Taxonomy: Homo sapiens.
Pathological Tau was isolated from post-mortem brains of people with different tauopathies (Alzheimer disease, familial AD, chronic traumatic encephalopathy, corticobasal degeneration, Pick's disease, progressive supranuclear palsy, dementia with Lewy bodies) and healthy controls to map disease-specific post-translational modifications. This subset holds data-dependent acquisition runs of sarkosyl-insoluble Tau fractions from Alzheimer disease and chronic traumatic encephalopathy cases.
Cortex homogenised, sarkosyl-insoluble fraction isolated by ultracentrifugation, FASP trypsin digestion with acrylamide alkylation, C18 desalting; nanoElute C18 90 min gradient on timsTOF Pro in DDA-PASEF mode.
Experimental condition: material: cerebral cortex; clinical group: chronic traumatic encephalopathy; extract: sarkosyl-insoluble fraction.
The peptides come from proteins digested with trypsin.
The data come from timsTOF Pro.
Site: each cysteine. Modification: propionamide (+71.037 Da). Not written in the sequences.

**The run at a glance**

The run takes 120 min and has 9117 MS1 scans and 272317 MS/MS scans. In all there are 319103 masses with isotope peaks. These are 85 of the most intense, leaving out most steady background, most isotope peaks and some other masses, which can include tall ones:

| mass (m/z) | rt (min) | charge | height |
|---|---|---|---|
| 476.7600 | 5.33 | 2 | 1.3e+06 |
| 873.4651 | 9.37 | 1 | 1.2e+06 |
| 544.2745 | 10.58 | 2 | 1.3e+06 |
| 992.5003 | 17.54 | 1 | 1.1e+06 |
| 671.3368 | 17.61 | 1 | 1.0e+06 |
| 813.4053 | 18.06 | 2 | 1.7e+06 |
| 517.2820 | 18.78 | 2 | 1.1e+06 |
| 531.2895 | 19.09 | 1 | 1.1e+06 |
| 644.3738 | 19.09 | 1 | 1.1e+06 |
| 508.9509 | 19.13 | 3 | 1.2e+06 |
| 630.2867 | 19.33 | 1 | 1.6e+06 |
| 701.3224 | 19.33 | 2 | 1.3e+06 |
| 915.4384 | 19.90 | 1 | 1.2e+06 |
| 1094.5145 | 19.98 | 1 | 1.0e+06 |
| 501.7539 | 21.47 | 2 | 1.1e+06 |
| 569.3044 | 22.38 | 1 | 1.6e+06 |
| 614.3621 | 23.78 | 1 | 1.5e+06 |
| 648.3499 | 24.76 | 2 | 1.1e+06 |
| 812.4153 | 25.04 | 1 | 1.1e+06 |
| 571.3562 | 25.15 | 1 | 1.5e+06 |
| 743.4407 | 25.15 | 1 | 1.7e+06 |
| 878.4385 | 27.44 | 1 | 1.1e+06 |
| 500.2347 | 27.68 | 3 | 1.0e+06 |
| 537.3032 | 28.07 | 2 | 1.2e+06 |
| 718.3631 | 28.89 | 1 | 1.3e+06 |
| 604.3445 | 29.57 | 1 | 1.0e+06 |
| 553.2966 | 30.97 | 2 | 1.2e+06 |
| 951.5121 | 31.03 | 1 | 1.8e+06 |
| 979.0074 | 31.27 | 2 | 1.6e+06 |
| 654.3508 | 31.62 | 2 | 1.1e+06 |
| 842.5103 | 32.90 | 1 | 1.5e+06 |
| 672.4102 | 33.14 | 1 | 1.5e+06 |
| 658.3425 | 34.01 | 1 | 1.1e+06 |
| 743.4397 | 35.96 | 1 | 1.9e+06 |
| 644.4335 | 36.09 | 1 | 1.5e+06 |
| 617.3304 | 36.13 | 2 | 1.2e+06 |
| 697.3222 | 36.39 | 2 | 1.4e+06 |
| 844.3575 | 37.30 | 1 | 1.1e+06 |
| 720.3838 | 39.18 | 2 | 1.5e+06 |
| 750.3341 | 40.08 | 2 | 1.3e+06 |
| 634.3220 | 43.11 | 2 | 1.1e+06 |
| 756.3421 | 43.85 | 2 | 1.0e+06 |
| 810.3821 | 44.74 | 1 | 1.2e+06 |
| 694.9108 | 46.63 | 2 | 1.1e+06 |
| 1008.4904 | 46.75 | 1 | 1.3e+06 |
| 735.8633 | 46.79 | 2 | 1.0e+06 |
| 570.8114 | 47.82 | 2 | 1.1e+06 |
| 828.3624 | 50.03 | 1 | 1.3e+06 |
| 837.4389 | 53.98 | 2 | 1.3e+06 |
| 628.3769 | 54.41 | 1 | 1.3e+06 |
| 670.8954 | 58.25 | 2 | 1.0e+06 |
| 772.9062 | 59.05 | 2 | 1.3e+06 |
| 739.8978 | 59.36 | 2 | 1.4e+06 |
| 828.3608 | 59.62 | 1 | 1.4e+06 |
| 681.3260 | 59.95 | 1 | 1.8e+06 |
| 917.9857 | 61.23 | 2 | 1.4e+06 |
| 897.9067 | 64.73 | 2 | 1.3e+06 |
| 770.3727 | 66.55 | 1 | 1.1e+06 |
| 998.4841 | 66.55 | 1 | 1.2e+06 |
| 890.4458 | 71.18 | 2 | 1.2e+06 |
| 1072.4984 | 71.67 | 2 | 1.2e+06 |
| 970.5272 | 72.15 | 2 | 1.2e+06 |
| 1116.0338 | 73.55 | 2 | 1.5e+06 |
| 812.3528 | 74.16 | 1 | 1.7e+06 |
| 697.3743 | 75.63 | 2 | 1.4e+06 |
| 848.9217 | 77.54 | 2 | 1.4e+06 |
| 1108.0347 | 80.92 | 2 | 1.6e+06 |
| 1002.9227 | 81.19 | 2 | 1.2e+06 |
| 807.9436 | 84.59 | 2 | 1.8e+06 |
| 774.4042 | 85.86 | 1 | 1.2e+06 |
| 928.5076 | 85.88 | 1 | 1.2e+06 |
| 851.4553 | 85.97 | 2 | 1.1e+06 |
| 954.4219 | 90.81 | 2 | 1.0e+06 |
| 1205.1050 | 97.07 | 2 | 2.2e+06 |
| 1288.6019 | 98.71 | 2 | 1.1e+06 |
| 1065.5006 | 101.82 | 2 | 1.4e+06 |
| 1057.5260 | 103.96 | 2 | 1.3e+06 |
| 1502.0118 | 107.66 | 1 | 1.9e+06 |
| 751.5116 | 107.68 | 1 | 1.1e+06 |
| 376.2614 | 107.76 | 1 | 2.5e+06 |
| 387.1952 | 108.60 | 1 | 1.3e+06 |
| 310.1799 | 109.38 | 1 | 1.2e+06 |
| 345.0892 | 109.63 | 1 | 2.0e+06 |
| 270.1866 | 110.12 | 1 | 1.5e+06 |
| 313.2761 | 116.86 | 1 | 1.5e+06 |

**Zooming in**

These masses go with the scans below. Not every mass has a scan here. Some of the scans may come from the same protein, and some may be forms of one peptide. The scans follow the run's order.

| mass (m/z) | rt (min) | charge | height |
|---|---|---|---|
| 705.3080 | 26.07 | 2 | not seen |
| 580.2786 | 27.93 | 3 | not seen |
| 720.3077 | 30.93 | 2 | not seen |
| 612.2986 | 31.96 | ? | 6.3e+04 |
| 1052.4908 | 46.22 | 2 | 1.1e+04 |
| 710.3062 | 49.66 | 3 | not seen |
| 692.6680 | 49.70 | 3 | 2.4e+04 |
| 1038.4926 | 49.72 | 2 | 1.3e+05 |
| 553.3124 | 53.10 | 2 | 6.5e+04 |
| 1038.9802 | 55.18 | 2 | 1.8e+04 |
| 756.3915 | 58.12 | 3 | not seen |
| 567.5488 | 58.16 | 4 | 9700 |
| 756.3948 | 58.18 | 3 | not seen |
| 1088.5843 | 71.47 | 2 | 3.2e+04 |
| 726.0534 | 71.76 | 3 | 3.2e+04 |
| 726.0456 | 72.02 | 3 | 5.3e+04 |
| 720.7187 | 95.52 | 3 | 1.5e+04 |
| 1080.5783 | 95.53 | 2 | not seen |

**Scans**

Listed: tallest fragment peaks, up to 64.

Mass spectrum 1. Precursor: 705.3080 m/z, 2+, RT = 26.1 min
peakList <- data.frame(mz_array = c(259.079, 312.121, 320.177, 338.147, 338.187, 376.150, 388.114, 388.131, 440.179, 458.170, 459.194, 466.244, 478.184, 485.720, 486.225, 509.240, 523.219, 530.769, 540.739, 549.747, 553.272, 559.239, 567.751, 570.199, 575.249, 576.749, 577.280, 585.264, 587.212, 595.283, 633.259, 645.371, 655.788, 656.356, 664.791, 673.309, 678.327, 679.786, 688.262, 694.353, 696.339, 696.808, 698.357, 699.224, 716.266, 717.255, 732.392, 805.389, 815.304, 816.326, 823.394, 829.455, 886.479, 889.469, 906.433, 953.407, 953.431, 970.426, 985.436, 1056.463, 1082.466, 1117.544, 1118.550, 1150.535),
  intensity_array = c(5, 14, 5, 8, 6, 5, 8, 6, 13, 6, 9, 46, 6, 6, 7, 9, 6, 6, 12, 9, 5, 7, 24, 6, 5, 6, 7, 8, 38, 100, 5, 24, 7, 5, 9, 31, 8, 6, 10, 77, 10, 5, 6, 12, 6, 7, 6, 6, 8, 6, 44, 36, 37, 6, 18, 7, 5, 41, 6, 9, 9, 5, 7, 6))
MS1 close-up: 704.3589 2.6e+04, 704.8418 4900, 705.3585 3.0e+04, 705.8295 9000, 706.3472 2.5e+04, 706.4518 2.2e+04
Labelled peaks: 312.121 (b_3+), 338.187 (y_2+), 440.179 (b_4+), 466.244 (y_3+), 485.720 (y_7++), 486.225 (y_7++ 13C), 523.219 (b_5-CH4SO+), 540.739 (y_8-H2O++), 549.747 (y_8++), 553.272 (y_9-CH4SO++), 576.749 (y_9-NH3++), 577.280 (y_4-H2O+), 585.264 (y_9++), 587.212 (b_5+), 595.283 (y_4+), 673.309 (parent-CH4SO++), 688.262 (a_6+), 694.353 (y_5+), 699.224 (b_6-NH3+), 716.266 (b_6+), 805.389 (y_6-H2O+), 823.394 (y_6+), 906.433 (y_7-CH4SO+), 953.407 (y_7-NH3+), 970.426 (y_7+)
Candidate: [-18.0106]-EEAQM[+15.9949]EVEQYR, probability 0.75

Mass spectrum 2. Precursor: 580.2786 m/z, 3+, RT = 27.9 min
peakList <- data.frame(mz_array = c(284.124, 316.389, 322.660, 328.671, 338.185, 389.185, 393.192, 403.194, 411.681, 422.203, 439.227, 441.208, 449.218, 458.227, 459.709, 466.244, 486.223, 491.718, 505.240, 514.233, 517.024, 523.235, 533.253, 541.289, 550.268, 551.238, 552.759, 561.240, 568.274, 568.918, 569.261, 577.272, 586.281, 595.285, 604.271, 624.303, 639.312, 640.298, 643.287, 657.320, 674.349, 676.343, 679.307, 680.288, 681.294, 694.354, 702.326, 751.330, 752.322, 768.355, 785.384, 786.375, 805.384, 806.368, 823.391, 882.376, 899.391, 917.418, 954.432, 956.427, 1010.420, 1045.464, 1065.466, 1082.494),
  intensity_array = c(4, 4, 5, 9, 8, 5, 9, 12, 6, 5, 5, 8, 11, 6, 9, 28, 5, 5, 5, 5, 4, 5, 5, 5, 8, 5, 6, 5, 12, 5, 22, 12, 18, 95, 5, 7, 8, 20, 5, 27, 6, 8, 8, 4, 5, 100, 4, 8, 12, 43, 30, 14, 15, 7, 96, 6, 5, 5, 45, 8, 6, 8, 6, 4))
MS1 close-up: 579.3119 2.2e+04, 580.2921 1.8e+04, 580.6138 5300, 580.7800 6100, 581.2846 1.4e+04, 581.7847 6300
Labelled peaks: 338.185 (y_2+), 393.192 (b_7++), 403.194 (y_6-H2O++), 439.227 (b_4-H2O+), 449.218 (y_3-NH3+), 458.227 (int AKEE), 466.244 (y_3+), 486.223 (int EVEQ), 514.233 (b_9-H2O++), 523.235 (b_9++), 568.274 (b_5-H2O+), 569.261 (b_5-NH3+), 577.272 (y_9++), 586.281 (b_5+), 595.285 (y_4+), 639.312 (b_6-H2O+), 640.298 (b_6-NH3+), 657.320 (b_6+), 676.343 (y_5-H2O+), 694.354 (y_5+), 768.355 (b_7-NH3+), 785.384 (b_7+), 805.384 (y_6-H2O+), 806.368 (y_6-NH3+), 823.391 (y_6+), 899.391 (b_8-NH3+), 954.432 (y_7+), 1045.464 (b_9+), 1065.466 (y_8-NH3+), 1082.494 (y_8+)
Candidate: QAKEEAQMEVEQYR, probability 0.99

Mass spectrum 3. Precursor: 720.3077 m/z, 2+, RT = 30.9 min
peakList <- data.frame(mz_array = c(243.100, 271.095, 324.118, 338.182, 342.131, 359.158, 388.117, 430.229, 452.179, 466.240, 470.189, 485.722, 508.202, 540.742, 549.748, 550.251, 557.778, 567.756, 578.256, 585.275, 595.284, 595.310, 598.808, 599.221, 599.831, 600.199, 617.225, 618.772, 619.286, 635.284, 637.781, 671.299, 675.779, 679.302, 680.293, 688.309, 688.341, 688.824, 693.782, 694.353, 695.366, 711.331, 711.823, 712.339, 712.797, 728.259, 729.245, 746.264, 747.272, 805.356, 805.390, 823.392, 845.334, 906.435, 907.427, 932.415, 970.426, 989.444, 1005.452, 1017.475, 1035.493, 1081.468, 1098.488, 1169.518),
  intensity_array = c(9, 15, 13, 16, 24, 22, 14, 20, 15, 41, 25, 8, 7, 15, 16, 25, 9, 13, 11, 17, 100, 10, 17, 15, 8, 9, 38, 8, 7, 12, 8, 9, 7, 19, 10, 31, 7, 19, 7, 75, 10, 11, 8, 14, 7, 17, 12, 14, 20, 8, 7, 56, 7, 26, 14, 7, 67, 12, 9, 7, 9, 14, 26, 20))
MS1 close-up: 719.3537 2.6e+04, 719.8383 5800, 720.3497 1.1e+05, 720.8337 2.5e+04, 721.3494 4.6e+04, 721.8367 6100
Against scan 2, this peptide measures about 299.21 Da lighter. Shared peaks include scan 2's y_2+, y_3+, y_4+, y_5+ and y_6+. Moved by the same mass: that scan's b_9+ to 746.264 (b_6+ here).
Labelled peaks: 338.182 (y_2+), 466.240 (y_3+), 578.256 (y_4-NH3+), 595.284 (y_4+), 600.199 (b_5-NH3+), 617.225 (b_5+), 694.353 (y_5+), 728.259 (b_6-H2O+), 729.245 (b_6-NH3+), 746.264 (b_6+), 805.390 (y_6-H2O+), 823.392 (y_6+), 845.334 (b_7+)
Candidate: [+27.9949]-EEAQMEVEQYR, probability 0.85

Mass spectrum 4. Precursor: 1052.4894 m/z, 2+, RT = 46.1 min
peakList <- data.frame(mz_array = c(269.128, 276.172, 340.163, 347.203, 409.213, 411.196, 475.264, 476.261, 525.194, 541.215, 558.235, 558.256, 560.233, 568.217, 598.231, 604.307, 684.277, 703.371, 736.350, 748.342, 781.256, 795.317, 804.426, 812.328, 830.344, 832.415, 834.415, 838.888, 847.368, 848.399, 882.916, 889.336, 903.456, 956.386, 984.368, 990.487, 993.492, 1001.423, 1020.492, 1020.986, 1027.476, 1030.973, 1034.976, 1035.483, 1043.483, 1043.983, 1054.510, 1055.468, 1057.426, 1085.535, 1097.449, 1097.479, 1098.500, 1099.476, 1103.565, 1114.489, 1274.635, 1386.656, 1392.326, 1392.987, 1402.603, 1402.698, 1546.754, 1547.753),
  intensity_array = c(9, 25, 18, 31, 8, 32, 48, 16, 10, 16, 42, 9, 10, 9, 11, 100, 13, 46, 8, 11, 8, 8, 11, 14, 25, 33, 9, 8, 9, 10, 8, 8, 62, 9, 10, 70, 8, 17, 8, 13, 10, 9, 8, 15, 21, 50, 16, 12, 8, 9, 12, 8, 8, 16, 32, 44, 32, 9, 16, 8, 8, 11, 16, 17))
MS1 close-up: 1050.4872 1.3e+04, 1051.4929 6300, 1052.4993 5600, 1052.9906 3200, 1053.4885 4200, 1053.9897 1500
Labelled peaks: 276.172 (y_2+), 347.203 (y_3+), 475.264 (y_4+), 541.215 (b_5-NH3+), 558.235 (b_5+), 598.231 (b_6-NH3+), 604.307 (y_5+), 684.277 (b_7-H2O+), 703.371 (y_6+), 736.350 (y_14-H2O++), 812.328 (b_8-H2O+), 830.344 (b_8+), 832.415 (y_7+), 903.456 (y_8+), 984.368 (b_10-NH3+), 990.487 (y_9+), 1001.423 (b_10+), 1043.483 (parent-H2O++), 1043.983 (parent-NH3++), 1097.479 (b_11-NH3+), 1103.565 (y_10+), 1114.489 (b_11+), 1274.635 (y_12+), 1402.698 (y_13+), 1546.754 (y_15+), 1547.753 (y_15+ 13C)
Candidate: [+27.9949]-QQAAMGSQGNLSAEVEQATR, probability 0.85

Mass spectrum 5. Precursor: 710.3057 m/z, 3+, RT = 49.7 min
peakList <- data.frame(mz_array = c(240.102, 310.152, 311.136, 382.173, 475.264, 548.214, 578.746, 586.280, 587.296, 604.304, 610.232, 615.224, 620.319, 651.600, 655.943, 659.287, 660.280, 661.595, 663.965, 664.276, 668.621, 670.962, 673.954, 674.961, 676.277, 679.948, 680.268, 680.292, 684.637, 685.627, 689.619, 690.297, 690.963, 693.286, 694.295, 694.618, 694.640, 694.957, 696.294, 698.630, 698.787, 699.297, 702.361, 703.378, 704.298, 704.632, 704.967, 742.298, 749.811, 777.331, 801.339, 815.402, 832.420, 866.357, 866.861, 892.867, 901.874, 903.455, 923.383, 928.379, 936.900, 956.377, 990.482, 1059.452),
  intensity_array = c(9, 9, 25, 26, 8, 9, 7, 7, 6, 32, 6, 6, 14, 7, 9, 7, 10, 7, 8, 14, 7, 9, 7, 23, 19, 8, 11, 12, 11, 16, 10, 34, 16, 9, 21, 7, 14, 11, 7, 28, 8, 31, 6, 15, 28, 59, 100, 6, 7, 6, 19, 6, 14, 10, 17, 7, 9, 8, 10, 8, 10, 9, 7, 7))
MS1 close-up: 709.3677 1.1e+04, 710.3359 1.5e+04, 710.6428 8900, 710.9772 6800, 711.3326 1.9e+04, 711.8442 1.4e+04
Labelled peaks: none made
Candidate: no peptide assigned

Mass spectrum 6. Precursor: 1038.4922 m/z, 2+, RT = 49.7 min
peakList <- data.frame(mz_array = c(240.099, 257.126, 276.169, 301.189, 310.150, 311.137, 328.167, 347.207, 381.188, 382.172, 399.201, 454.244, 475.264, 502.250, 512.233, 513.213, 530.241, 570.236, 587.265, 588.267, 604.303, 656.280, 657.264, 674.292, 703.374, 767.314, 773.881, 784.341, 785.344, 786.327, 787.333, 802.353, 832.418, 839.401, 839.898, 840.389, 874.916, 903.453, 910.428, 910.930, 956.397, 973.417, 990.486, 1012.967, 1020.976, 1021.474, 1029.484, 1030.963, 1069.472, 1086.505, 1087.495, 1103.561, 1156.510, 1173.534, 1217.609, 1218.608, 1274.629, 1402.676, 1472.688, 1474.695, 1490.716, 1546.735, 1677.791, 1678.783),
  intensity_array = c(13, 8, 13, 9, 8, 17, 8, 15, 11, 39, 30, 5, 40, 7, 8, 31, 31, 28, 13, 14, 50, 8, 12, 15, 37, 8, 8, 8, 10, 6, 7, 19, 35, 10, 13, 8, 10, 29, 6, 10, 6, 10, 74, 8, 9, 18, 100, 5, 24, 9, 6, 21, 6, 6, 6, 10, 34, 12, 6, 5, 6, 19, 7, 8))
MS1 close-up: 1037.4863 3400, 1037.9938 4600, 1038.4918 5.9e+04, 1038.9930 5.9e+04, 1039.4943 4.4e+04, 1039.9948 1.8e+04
Against scan 4, the neutral mass is about 27.99 Da lighter. Recurring here: that scan's y_6+, y_7+, y_8+, y_9+, y_10+, y_12+, y_13+ and y_15+. Moved by the same mass: scan 4's b_5+ to 530.241, b_8+ to 802.353, b_10+ to 973.417, b_11+ to 1086.505.
Labelled peaks: 240.099 (b_2-NH3+), 257.126 (b_2+), 276.169 (y_2+), 310.150 (b_3-H2O+), 311.137 (b_3-NH3+), 328.167 (b_3+), 347.207 (y_3+), 381.188 (b_4-H2O+), 382.172 (b_4-NH3+), 399.201 (b_4+), 475.264 (y_4+), 512.233 (b_5-H2O+), 513.213 (b_5-NH3+), 530.241 (b_5+), 570.236 (b_6-NH3+), 587.265 (b_6+), 604.303 (y_5+), 656.280 (b_7-H2O+), 657.264 (b_7-NH3+), 674.292 (b_7+), 703.374 (y_6+), 773.881 (y_15++), 784.341 (b_8-H2O+), 802.353 (b_8+), 832.418 (y_7+), 839.401 (y_16++), 839.898 (y_16++ 13C), 874.916 (y_17++), 903.453 (y_8+), 910.428 (y_18++), 910.930 (y_18++ 13C), 956.397 (b_10-NH3+), 973.417 (b_10+), 990.486 (y_9+), 1029.484 (parent-H2O++), 1069.472 (b_11-NH3+), 1086.505 (b_11+), 1103.561 (y_10+), 1156.510 (b_12-NH3+), 1173.534 (b_12+), 1217.609 (y_11+), 1274.629 (y_12+), 1402.676 (y_13+), 1472.688 (b_15+), 1546.735 (y_15+), 1677.791 (y_16+), 1678.783 (y_16+ 13C)
Candidate: QQAAMGSQGNLSAEVEQATR, probability 0.99

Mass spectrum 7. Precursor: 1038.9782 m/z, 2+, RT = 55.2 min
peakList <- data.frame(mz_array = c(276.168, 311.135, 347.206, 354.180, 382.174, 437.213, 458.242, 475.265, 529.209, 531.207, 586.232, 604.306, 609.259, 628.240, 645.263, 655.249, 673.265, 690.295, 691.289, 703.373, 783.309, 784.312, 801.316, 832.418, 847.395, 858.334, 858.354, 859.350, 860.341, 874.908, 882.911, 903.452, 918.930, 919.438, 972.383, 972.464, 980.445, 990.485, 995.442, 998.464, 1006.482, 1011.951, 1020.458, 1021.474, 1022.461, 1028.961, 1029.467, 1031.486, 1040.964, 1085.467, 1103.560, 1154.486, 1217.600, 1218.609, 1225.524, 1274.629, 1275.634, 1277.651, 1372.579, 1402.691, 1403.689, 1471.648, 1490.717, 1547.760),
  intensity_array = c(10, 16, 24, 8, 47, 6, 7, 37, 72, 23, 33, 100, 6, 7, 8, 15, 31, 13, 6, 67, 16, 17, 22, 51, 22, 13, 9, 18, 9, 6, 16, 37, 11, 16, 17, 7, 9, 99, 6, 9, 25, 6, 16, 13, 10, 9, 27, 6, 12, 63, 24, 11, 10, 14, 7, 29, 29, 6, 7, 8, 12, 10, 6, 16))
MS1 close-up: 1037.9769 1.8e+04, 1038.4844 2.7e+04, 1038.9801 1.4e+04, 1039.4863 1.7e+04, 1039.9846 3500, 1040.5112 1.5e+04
Relative to scan 6, this peptide measures about 0.97 Da heavier. Shared peaks include scan 6's y_7+, y_8+, y_9+, y_10+, y_11+, y_12+, y_13+ and y_17++.
Labelled peaks: 276.168 (y_2+), 311.135 (b_3-H2O+), 347.206 (y_3+), 382.174 (b_4-H2O+), 458.242 (y_4-NH3+), 475.265 (y_4+), 604.306 (y_5+), 703.373 (y_6+), 832.418 (y_7+), 860.341 (b_9+), 874.908 (y_17++), 903.452 (y_8+), 972.464 (y_9-H2O+), 990.485 (y_9+), 1103.560 (y_10+), 1217.600 (y_11+), 1218.609 (y_11+ 13C), 1274.629 (y_12+), 1275.634 (y_12+ 13C), 1402.691 (y_13+), 1403.689 (y_13+ 13C)
Candidate: Q[+0.9840]QAAMGSQGNLSAEVEQATR, probability 0.85; or QQAAMGSQGN[+0.9840]LSAEVEQATR, probability 0.05
Positional isomers that this scan does not fully resolve.

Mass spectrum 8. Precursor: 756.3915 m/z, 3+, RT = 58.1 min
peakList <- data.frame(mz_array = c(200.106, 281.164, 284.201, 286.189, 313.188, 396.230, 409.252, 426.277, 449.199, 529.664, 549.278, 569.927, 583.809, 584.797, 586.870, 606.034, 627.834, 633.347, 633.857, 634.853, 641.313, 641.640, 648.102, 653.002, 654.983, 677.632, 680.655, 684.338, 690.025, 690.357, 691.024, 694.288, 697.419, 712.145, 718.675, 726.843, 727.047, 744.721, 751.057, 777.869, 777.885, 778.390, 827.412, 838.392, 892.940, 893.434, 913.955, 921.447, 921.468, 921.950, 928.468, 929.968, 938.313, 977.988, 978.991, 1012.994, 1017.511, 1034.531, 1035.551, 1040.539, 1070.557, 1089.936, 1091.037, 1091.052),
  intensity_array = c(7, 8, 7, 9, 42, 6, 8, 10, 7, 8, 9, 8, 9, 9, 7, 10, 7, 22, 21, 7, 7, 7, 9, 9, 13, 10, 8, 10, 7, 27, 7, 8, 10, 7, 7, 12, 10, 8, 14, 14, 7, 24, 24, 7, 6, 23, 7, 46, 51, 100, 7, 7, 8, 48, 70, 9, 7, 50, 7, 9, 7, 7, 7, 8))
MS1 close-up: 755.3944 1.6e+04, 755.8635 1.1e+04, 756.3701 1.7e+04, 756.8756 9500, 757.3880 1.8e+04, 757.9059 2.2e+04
Labelled peaks: 200.106 (b_2+), 313.188 (b_3+), 409.252 (b_4-NH3+), 426.277 (b_4+), 549.278 (y_4+), 583.809 (y_9++), 633.347 (y_10++), 690.025 (y_17+++), 777.885 (y_12++), 827.412 (y_13++), 892.940 (y_14++), 921.447 (y_15++), 921.950 (y_15++ 13C), 977.988 (y_16++), 1034.531 (y_17++)
Candidate: AQLLGMVCDVRPQVHPNYR, probability 0.99

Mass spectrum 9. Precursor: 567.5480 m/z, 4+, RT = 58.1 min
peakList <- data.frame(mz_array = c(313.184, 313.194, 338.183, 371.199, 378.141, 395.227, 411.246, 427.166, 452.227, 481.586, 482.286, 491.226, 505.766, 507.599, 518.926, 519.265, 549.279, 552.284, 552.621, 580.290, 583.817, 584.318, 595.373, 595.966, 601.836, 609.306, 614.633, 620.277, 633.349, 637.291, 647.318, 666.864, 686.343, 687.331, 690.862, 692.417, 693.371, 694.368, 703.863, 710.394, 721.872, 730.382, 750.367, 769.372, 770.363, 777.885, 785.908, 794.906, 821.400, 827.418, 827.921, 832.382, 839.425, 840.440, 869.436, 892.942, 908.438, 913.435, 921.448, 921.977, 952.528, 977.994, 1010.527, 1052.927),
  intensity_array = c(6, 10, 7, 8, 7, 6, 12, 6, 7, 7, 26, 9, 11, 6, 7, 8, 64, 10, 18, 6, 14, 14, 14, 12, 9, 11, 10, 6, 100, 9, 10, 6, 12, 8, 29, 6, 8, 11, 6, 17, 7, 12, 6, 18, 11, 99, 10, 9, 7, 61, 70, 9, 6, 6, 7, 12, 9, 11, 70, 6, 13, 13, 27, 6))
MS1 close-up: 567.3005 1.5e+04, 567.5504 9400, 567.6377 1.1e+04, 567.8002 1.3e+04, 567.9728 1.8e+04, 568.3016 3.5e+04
The same neutral mass as scan 8, at another charge and at about the same time. Recurring here: scan 8's y_4+, y_9++, y_10++, y_12++, y_13++, y_14++, y_15++ and y_16++.
Labelled peaks: 313.184 (b_3+), 338.183 (y_2+), 452.227 (y_3+), 505.766 (y_8++), 518.926 (y_12+++), 519.265 (y_12+++ 13C), 549.279 (y_4+), 583.817 (y_9++), 584.318 (y_9++ 13C), 614.633 (y_15+++), 633.349 (y_10++), 686.343 (y_5+), 690.862 (y_11++), 769.372 (y_12-NH3++), 777.885 (y_12++), 827.418 (y_13++), 827.921 (y_13++ 13C), 869.436 (b_8-H2O+), 892.942 (y_14++), 921.448 (y_15++), 977.994 (y_16++), 1010.527 (y_8+)
Candidate: AQLLGMVCDVRPQVHPNYR, probability 0.99

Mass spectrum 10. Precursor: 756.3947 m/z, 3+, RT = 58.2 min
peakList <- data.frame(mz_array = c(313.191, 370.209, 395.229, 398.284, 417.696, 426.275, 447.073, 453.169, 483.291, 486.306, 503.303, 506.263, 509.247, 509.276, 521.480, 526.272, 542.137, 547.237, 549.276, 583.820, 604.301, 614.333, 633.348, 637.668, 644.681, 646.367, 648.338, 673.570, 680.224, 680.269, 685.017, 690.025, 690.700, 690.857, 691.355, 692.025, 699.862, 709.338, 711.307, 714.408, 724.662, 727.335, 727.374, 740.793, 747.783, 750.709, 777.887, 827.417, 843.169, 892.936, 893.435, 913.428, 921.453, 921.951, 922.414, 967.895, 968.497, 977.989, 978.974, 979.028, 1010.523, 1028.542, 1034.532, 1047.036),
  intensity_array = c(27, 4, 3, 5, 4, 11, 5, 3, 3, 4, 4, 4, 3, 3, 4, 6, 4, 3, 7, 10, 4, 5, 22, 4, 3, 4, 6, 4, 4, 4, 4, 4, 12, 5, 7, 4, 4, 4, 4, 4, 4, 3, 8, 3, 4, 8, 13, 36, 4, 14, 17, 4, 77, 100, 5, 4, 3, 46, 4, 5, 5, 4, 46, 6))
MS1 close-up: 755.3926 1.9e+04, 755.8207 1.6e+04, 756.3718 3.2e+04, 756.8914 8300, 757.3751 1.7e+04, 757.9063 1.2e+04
Same neutral mass as scan 9, at another charge and at about the same time. Recurring here: scan 9's y_9++, y_10++, y_11++, y_12++, y_13++, y_14++, y_15++ and y_16++.
Labelled peaks: 313.191 (b_3+), 426.275 (b_4+), 483.291 (b_5+), 549.276 (y_4+), 583.820 (y_9++), 614.333 (b_6+), 633.348 (y_10++), 690.025 (y_17+++), 690.857 (y_11++), 691.355 (y_11++ 13C), 750.709 (parent-NH3+++), 777.887 (y_12++), 827.417 (y_13++), 892.936 (y_14++), 893.435 (y_14++ 13C), 921.453 (y_15++), 921.951 (y_15++ 13C), 977.989 (y_16++), 1010.523 (y_8+), 1034.532 (y_17++), 1047.036 (b_18++)
Candidate: AQLLGMVCDVRPQVHPNYR, probability 0.99

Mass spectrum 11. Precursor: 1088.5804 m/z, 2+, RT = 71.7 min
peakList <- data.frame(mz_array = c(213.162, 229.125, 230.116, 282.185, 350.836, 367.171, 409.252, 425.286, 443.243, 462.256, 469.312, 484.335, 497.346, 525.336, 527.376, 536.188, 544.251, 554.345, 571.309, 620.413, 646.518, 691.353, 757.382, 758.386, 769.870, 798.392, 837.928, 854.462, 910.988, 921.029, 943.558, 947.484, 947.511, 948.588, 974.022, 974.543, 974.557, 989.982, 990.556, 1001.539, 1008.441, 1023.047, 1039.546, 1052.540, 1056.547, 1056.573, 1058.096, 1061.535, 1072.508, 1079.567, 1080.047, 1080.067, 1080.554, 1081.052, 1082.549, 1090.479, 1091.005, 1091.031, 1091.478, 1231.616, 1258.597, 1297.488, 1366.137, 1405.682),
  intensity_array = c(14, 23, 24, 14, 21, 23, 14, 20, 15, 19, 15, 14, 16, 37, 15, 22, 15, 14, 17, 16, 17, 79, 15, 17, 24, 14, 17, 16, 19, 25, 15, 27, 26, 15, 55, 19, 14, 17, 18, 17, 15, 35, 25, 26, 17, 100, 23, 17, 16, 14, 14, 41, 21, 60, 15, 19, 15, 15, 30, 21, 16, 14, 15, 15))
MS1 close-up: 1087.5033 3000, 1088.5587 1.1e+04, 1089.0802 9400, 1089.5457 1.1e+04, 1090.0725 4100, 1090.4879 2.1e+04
Labelled peaks: 213.162 (b_2+), 230.116 (y_2+), 367.171 (y_3+), 497.346 (a_5+), 525.336 (b_5+), 536.188 (int M[+15.9949]VCD), 620.413 (b_6-H2O+), 691.353 (y_6+), 769.870 (y_13++), 974.022 (b_17++), 1056.573 (parent-CH4SO++), 1061.535 (y_9+), 1079.567 (parent-H2O++), 1080.067 (parent-NH3++)
Candidate: VLAQLLGM[+15.9949]VCDVRPQVHPN, probability 0.25

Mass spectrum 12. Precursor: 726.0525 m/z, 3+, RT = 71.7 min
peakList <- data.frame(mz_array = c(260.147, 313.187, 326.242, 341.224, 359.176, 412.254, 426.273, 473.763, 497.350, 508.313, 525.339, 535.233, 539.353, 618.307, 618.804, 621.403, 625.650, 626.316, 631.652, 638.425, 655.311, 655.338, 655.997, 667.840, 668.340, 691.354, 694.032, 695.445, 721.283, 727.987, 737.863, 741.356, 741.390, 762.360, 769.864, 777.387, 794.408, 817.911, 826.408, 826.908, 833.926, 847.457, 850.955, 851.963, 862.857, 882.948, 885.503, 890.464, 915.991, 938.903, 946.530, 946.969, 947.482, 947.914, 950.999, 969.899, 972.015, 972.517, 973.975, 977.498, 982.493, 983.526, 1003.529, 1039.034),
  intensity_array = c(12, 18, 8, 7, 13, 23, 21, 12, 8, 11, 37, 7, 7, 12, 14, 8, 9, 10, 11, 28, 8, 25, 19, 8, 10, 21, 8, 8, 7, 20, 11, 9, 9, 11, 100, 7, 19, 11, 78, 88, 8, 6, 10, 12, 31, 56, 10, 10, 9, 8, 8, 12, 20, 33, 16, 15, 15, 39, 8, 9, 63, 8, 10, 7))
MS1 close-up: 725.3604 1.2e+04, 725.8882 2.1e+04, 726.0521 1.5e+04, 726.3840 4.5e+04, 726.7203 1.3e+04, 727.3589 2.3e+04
Labelled peaks: 313.187 (int LAQ), 412.254 (b_4+), 426.273 (int LAQL), 473.763 (y_8++), 508.313 (b_5-NH3+), 525.339 (b_5+), 618.307 (y_10++), 618.804 (y_10++ 13C), 621.403 (b_6-NH3+), 631.652 (y_16+++), 638.425 (b_6+), 655.338 (y_17+++), 667.840 (y_11++), 668.340 (y_11++ 13C), 691.354 (y_6+), 695.445 (b_7+), 737.863 (y_13-CH4SO++), 741.356 (y_12++), 769.864 (y_13++), 794.408 (y_14-CH4SO++), 826.408 (y_14++), 826.908 (y_14++ 13C), 847.457 (y_7+), 882.948 (y_15++), 946.530 (y_8+), 946.969 (y_16++), 973.975 (y_17-NH3++), 982.493 (y_17++), 1039.034 (y_18++)
Candidate: VLAQLLGM[+15.9949]VCDVRPQVHPN, probability 0.99

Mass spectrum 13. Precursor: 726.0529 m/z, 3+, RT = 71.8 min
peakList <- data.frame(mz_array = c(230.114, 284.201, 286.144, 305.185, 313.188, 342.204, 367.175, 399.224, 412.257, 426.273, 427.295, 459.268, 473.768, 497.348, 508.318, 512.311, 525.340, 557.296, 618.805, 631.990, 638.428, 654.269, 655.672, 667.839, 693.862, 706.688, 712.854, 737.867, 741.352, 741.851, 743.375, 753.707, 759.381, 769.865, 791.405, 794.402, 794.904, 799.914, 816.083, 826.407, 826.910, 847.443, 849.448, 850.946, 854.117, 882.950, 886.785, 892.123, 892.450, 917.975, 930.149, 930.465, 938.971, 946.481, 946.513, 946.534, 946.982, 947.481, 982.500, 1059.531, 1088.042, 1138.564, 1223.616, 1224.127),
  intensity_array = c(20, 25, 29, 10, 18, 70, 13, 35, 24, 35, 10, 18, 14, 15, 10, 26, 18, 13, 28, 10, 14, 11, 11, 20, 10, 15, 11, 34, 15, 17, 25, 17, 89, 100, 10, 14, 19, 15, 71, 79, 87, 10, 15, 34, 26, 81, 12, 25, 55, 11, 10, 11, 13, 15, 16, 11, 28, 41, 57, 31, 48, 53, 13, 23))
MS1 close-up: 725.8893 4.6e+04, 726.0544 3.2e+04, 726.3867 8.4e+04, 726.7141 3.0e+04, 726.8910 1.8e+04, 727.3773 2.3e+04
Same precursor as scan 12 and at about the same time. The peaks in common include that scan's y_8++, y_11++, y_12++, y_13++, y_14++, y_15++, y_16++ and y_17++.
Labelled peaks: 230.114 (y_2+), 284.201 (b_3+), 313.188 (int LAQ), 367.175 (y_3+), 412.257 (b_4+), 426.273 (int LAQL), 473.768 (y_8++), 497.348 (a_5+), 508.318 (b_5-NH3+), 525.340 (b_5+), 638.428 (b_6+), 667.839 (y_11++), 737.867 (y_13-CH4SO++), 741.352 (y_12++), 741.851 (y_12++ 13C), 769.865 (y_13++), 826.407 (y_14++), 826.910 (y_14++ 13C), 847.443 (y_7+), 850.946 (y_15-CH4SO++), 882.950 (y_15++), 946.513 (y_8+), 946.982 (y_16++), 947.481 (y_16++ 13C), 982.500 (y_17++)
Candidate: VLAQLLGM[+15.9949]VCDVRPQVHPN, probability 0.99

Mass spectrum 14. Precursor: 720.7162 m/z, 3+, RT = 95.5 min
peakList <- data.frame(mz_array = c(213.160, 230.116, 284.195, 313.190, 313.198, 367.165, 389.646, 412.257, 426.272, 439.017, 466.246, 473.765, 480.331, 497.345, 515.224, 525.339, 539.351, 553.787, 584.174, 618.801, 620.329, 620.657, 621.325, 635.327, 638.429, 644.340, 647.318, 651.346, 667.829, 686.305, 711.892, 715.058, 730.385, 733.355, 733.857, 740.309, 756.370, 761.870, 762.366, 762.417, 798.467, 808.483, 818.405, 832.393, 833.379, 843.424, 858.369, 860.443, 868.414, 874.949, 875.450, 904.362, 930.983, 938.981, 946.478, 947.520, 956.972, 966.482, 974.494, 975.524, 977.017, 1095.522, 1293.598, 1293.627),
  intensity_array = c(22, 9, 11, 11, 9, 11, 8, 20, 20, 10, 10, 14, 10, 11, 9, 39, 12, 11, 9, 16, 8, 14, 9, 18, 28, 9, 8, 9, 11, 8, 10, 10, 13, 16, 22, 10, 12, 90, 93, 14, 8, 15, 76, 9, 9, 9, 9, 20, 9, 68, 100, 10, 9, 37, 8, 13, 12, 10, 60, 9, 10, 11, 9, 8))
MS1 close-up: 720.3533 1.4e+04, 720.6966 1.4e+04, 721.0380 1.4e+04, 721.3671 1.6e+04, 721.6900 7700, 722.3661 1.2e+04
Compared with scan 12, the neutral mass is about 16.01 Da lighter. The peaks in common include scan 12's b_4+, b_5+, b_6+, y_8++ and y_11++. Moved by the same mass, divided by the ion's charge: that scan's y_12++ to 733.355, y_13++ to 761.870, y_14++ to 818.405, y_15++ to 874.949, y_16++ to 938.981.
Labelled peaks: 213.160 (b_2+), 230.116 (y_2+), 284.195 (b_3+), 313.190 (int LAQ), 412.257 (b_4+), 426.272 (int LAQL), 466.246 (y_4+), 473.765 (y_8++), 497.345 (a_5+), 525.339 (b_5+), 638.429 (b_6+), 667.829 (y_11++), 733.355 (y_12++), 733.857 (y_12++ 13C), 761.870 (y_13++), 762.366 (y_13++ 13C), 808.483 (b_8-H2O+), 818.405 (y_14++), 874.949 (y_15++), 875.450 (y_15++ 13C), 938.981 (y_16++), 974.494 (y_17++)
Candidate: VLAQLLGMVCDVRPQVHPN, probability 0.99

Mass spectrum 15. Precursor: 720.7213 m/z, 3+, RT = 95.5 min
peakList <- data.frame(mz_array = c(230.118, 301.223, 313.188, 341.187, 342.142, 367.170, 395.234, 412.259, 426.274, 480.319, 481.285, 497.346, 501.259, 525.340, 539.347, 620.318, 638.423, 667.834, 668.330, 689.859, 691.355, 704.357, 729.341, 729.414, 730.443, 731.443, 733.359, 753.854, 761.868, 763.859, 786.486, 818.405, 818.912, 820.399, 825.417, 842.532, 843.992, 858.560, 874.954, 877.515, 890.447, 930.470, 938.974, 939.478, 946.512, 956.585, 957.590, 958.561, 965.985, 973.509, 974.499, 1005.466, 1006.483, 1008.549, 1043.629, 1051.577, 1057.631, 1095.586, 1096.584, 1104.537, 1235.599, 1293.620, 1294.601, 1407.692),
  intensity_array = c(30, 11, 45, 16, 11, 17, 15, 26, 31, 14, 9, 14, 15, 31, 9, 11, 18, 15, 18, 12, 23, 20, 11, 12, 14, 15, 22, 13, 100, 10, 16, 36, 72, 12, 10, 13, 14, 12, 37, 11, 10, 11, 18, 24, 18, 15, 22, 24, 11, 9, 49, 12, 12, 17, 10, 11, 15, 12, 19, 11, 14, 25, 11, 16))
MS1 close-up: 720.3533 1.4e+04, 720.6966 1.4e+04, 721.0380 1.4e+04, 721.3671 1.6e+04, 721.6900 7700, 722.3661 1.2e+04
The same precursor as scan 14 and at about the same time. Recurring here: scan 14's y_2+, y_11++, y_12++, y_13++, y_14++, y_15++, y_16++ and y_17++.
Labelled peaks: 230.118 (y_2+), 313.188 (int LAQ), 367.170 (y_3+), 395.234 (b_4-NH3+), 412.259 (b_4+), 426.274 (int LAQL), 497.346 (a_5+), 525.340 (b_5+), 638.423 (b_6+), 667.834 (y_11++), 668.330 (y_11++ 13C), 691.355 (y_6+), 733.359 (y_12++), 761.868 (y_13++), 818.405 (y_14++), 874.954 (y_15++), 930.470 (y_16-NH3++), 938.974 (y_16++), 939.478 (y_16++ 13C), 946.512 (y_8+), 965.985 (y_17-NH3++), 974.499 (y_17++), 1235.599 (y_10+)
Candidate: VLAQLLGMVCDVRPQVHPN, probability 0.99

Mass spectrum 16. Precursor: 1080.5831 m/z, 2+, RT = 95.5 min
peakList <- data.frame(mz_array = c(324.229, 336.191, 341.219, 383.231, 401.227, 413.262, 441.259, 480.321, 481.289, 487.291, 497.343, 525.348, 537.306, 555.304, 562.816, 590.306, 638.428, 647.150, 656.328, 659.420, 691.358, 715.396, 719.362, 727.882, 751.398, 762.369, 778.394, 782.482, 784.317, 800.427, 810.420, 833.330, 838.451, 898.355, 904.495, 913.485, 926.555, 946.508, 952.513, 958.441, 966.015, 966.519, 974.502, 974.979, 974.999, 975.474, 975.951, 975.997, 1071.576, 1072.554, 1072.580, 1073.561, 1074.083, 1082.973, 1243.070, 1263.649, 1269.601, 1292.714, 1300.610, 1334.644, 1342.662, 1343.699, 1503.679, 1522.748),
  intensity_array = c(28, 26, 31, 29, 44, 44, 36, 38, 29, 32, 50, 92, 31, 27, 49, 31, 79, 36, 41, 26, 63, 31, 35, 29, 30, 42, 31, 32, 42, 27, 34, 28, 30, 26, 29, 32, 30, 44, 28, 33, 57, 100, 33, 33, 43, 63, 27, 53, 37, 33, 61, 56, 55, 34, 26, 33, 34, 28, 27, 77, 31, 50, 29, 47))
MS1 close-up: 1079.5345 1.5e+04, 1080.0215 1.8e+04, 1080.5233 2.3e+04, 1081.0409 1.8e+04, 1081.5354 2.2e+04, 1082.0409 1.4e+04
Labelled peaks: 966.015 (y_18-H2O++), 966.519 (y_18-NH3++), 1071.576 (parent-H2O++), 1073.561 (b_11+)
Candidate: GPGREAPPLPTVARTEEAVGR, probability 0.30; or VLAQLLGMVCDVRPQVHPN, probability 0.15
Different peptides fit this precursor.

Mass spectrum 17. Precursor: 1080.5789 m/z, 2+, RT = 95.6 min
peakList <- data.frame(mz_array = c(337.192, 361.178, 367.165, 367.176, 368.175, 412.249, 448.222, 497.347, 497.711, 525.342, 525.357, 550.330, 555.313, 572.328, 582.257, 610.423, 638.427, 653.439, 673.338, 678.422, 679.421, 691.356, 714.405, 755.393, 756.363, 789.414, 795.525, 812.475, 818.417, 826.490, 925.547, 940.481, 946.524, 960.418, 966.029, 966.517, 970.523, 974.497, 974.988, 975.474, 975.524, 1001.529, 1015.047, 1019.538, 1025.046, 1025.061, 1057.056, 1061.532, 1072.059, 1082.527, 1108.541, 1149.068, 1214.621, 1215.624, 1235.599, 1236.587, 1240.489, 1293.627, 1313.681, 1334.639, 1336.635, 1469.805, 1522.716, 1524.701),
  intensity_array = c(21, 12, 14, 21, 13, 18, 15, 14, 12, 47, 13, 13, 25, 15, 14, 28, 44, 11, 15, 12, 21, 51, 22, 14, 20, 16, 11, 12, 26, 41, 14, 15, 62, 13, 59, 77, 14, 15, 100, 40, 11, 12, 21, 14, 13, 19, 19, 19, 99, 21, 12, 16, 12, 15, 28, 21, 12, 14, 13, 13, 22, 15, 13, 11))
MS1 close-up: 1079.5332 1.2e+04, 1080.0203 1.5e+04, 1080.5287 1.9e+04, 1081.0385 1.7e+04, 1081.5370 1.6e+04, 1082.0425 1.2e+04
Same neutral mass as scan 15, at another charge and at about the same time. The peaks in common include scan 15's b_5+, b_6+, y_3+, y_6+, y_8+, y_10+, y_14++ and y_17++.
Labelled peaks: 367.176 (y_3+), 412.249 (b_4+), 497.347 (a_5+), 525.342 (b_5+), 638.427 (b_6+), 678.422 (b_7-NH3+), 691.356 (y_6+), 818.417 (y_14++), 826.490 (b_8+), 925.547 (b_9+), 946.524 (y_8+), 966.029 (b_17++), 974.497 (y_17++), 1061.532 (y_9+), 1072.059 (parent-NH3++), 1214.621 (b_11+), 1215.624 (b_11+ 13C), 1235.599 (y_10+), 1313.681 (b_12+), 1334.639 (y_11+), 1469.805 (b_13+), 1522.716 (y_13+)
Candidate: VLAQLLGMVCDVRPQVHPN, probability 0.99

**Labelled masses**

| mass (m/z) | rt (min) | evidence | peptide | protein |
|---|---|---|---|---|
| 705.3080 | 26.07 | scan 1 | [-18.0106]-EEAQM[+15.9949]EVEQYR (uncertain) | ATP6V1G2, if the peptide is right |
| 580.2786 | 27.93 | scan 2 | QAKEEAQMEVEQYR | ATP6V1G2 |
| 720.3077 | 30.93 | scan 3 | [+27.9949]-EEAQMEVEQYR | ATP6V1G2 |
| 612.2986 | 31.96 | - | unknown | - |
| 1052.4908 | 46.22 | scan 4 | [+27.9949]-QQAAMGSQGNLSAEVEQATR | ATP6V1G2 |
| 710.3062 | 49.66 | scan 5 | unknown | - |
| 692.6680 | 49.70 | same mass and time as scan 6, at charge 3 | QQAAMGSQGNLSAEVEQATR | ATP6V1G2 |
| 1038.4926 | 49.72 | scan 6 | QQAAMGSQGNLSAEVEQATR | ATP6V1G2 |
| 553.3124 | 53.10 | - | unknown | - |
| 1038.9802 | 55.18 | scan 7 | Q[+0.9840]QAAMGSQGNLSAEVEQATR (site uncertain) | ATP6V1G2 |
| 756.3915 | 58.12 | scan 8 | AQLLGMVCDVRPQVHPNYR | ATP6V1G2 |
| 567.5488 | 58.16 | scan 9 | AQLLGMVCDVRPQVHPNYR | ATP6V1G2 |
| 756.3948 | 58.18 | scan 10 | AQLLGMVCDVRPQVHPNYR | ATP6V1G2 |
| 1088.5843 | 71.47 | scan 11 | VLAQLLGM[+15.9949]VCDVRPQVHPN (only a guess) | ATP6V1G2, if the peptide is right |
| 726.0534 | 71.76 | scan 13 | VLAQLLGM[+15.9949]VCDVRPQVHPN | ATP6V1G2 |
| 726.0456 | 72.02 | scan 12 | VLAQLLGM[+15.9949]VCDVRPQVHPN | ATP6V1G2 |
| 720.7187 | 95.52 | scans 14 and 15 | VLAQLLGMVCDVRPQVHPN | ATP6V1G2 |
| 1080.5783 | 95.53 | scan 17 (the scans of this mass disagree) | VLAQLLGMVCDVRPQVHPN | ATP6V1G2 |

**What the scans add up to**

- Scans 2, 3, 4, 6, 7, 8, 9, 10, 12, 13, 14, 15 and 17: 5 peptides of V-type proton ATPase subunit G 2 (ATP6V1G2, O95670). These scans cover residues 35-48, 59-78 and 95-115 of its 118 residues. Scans 1 and 11 may belong here too.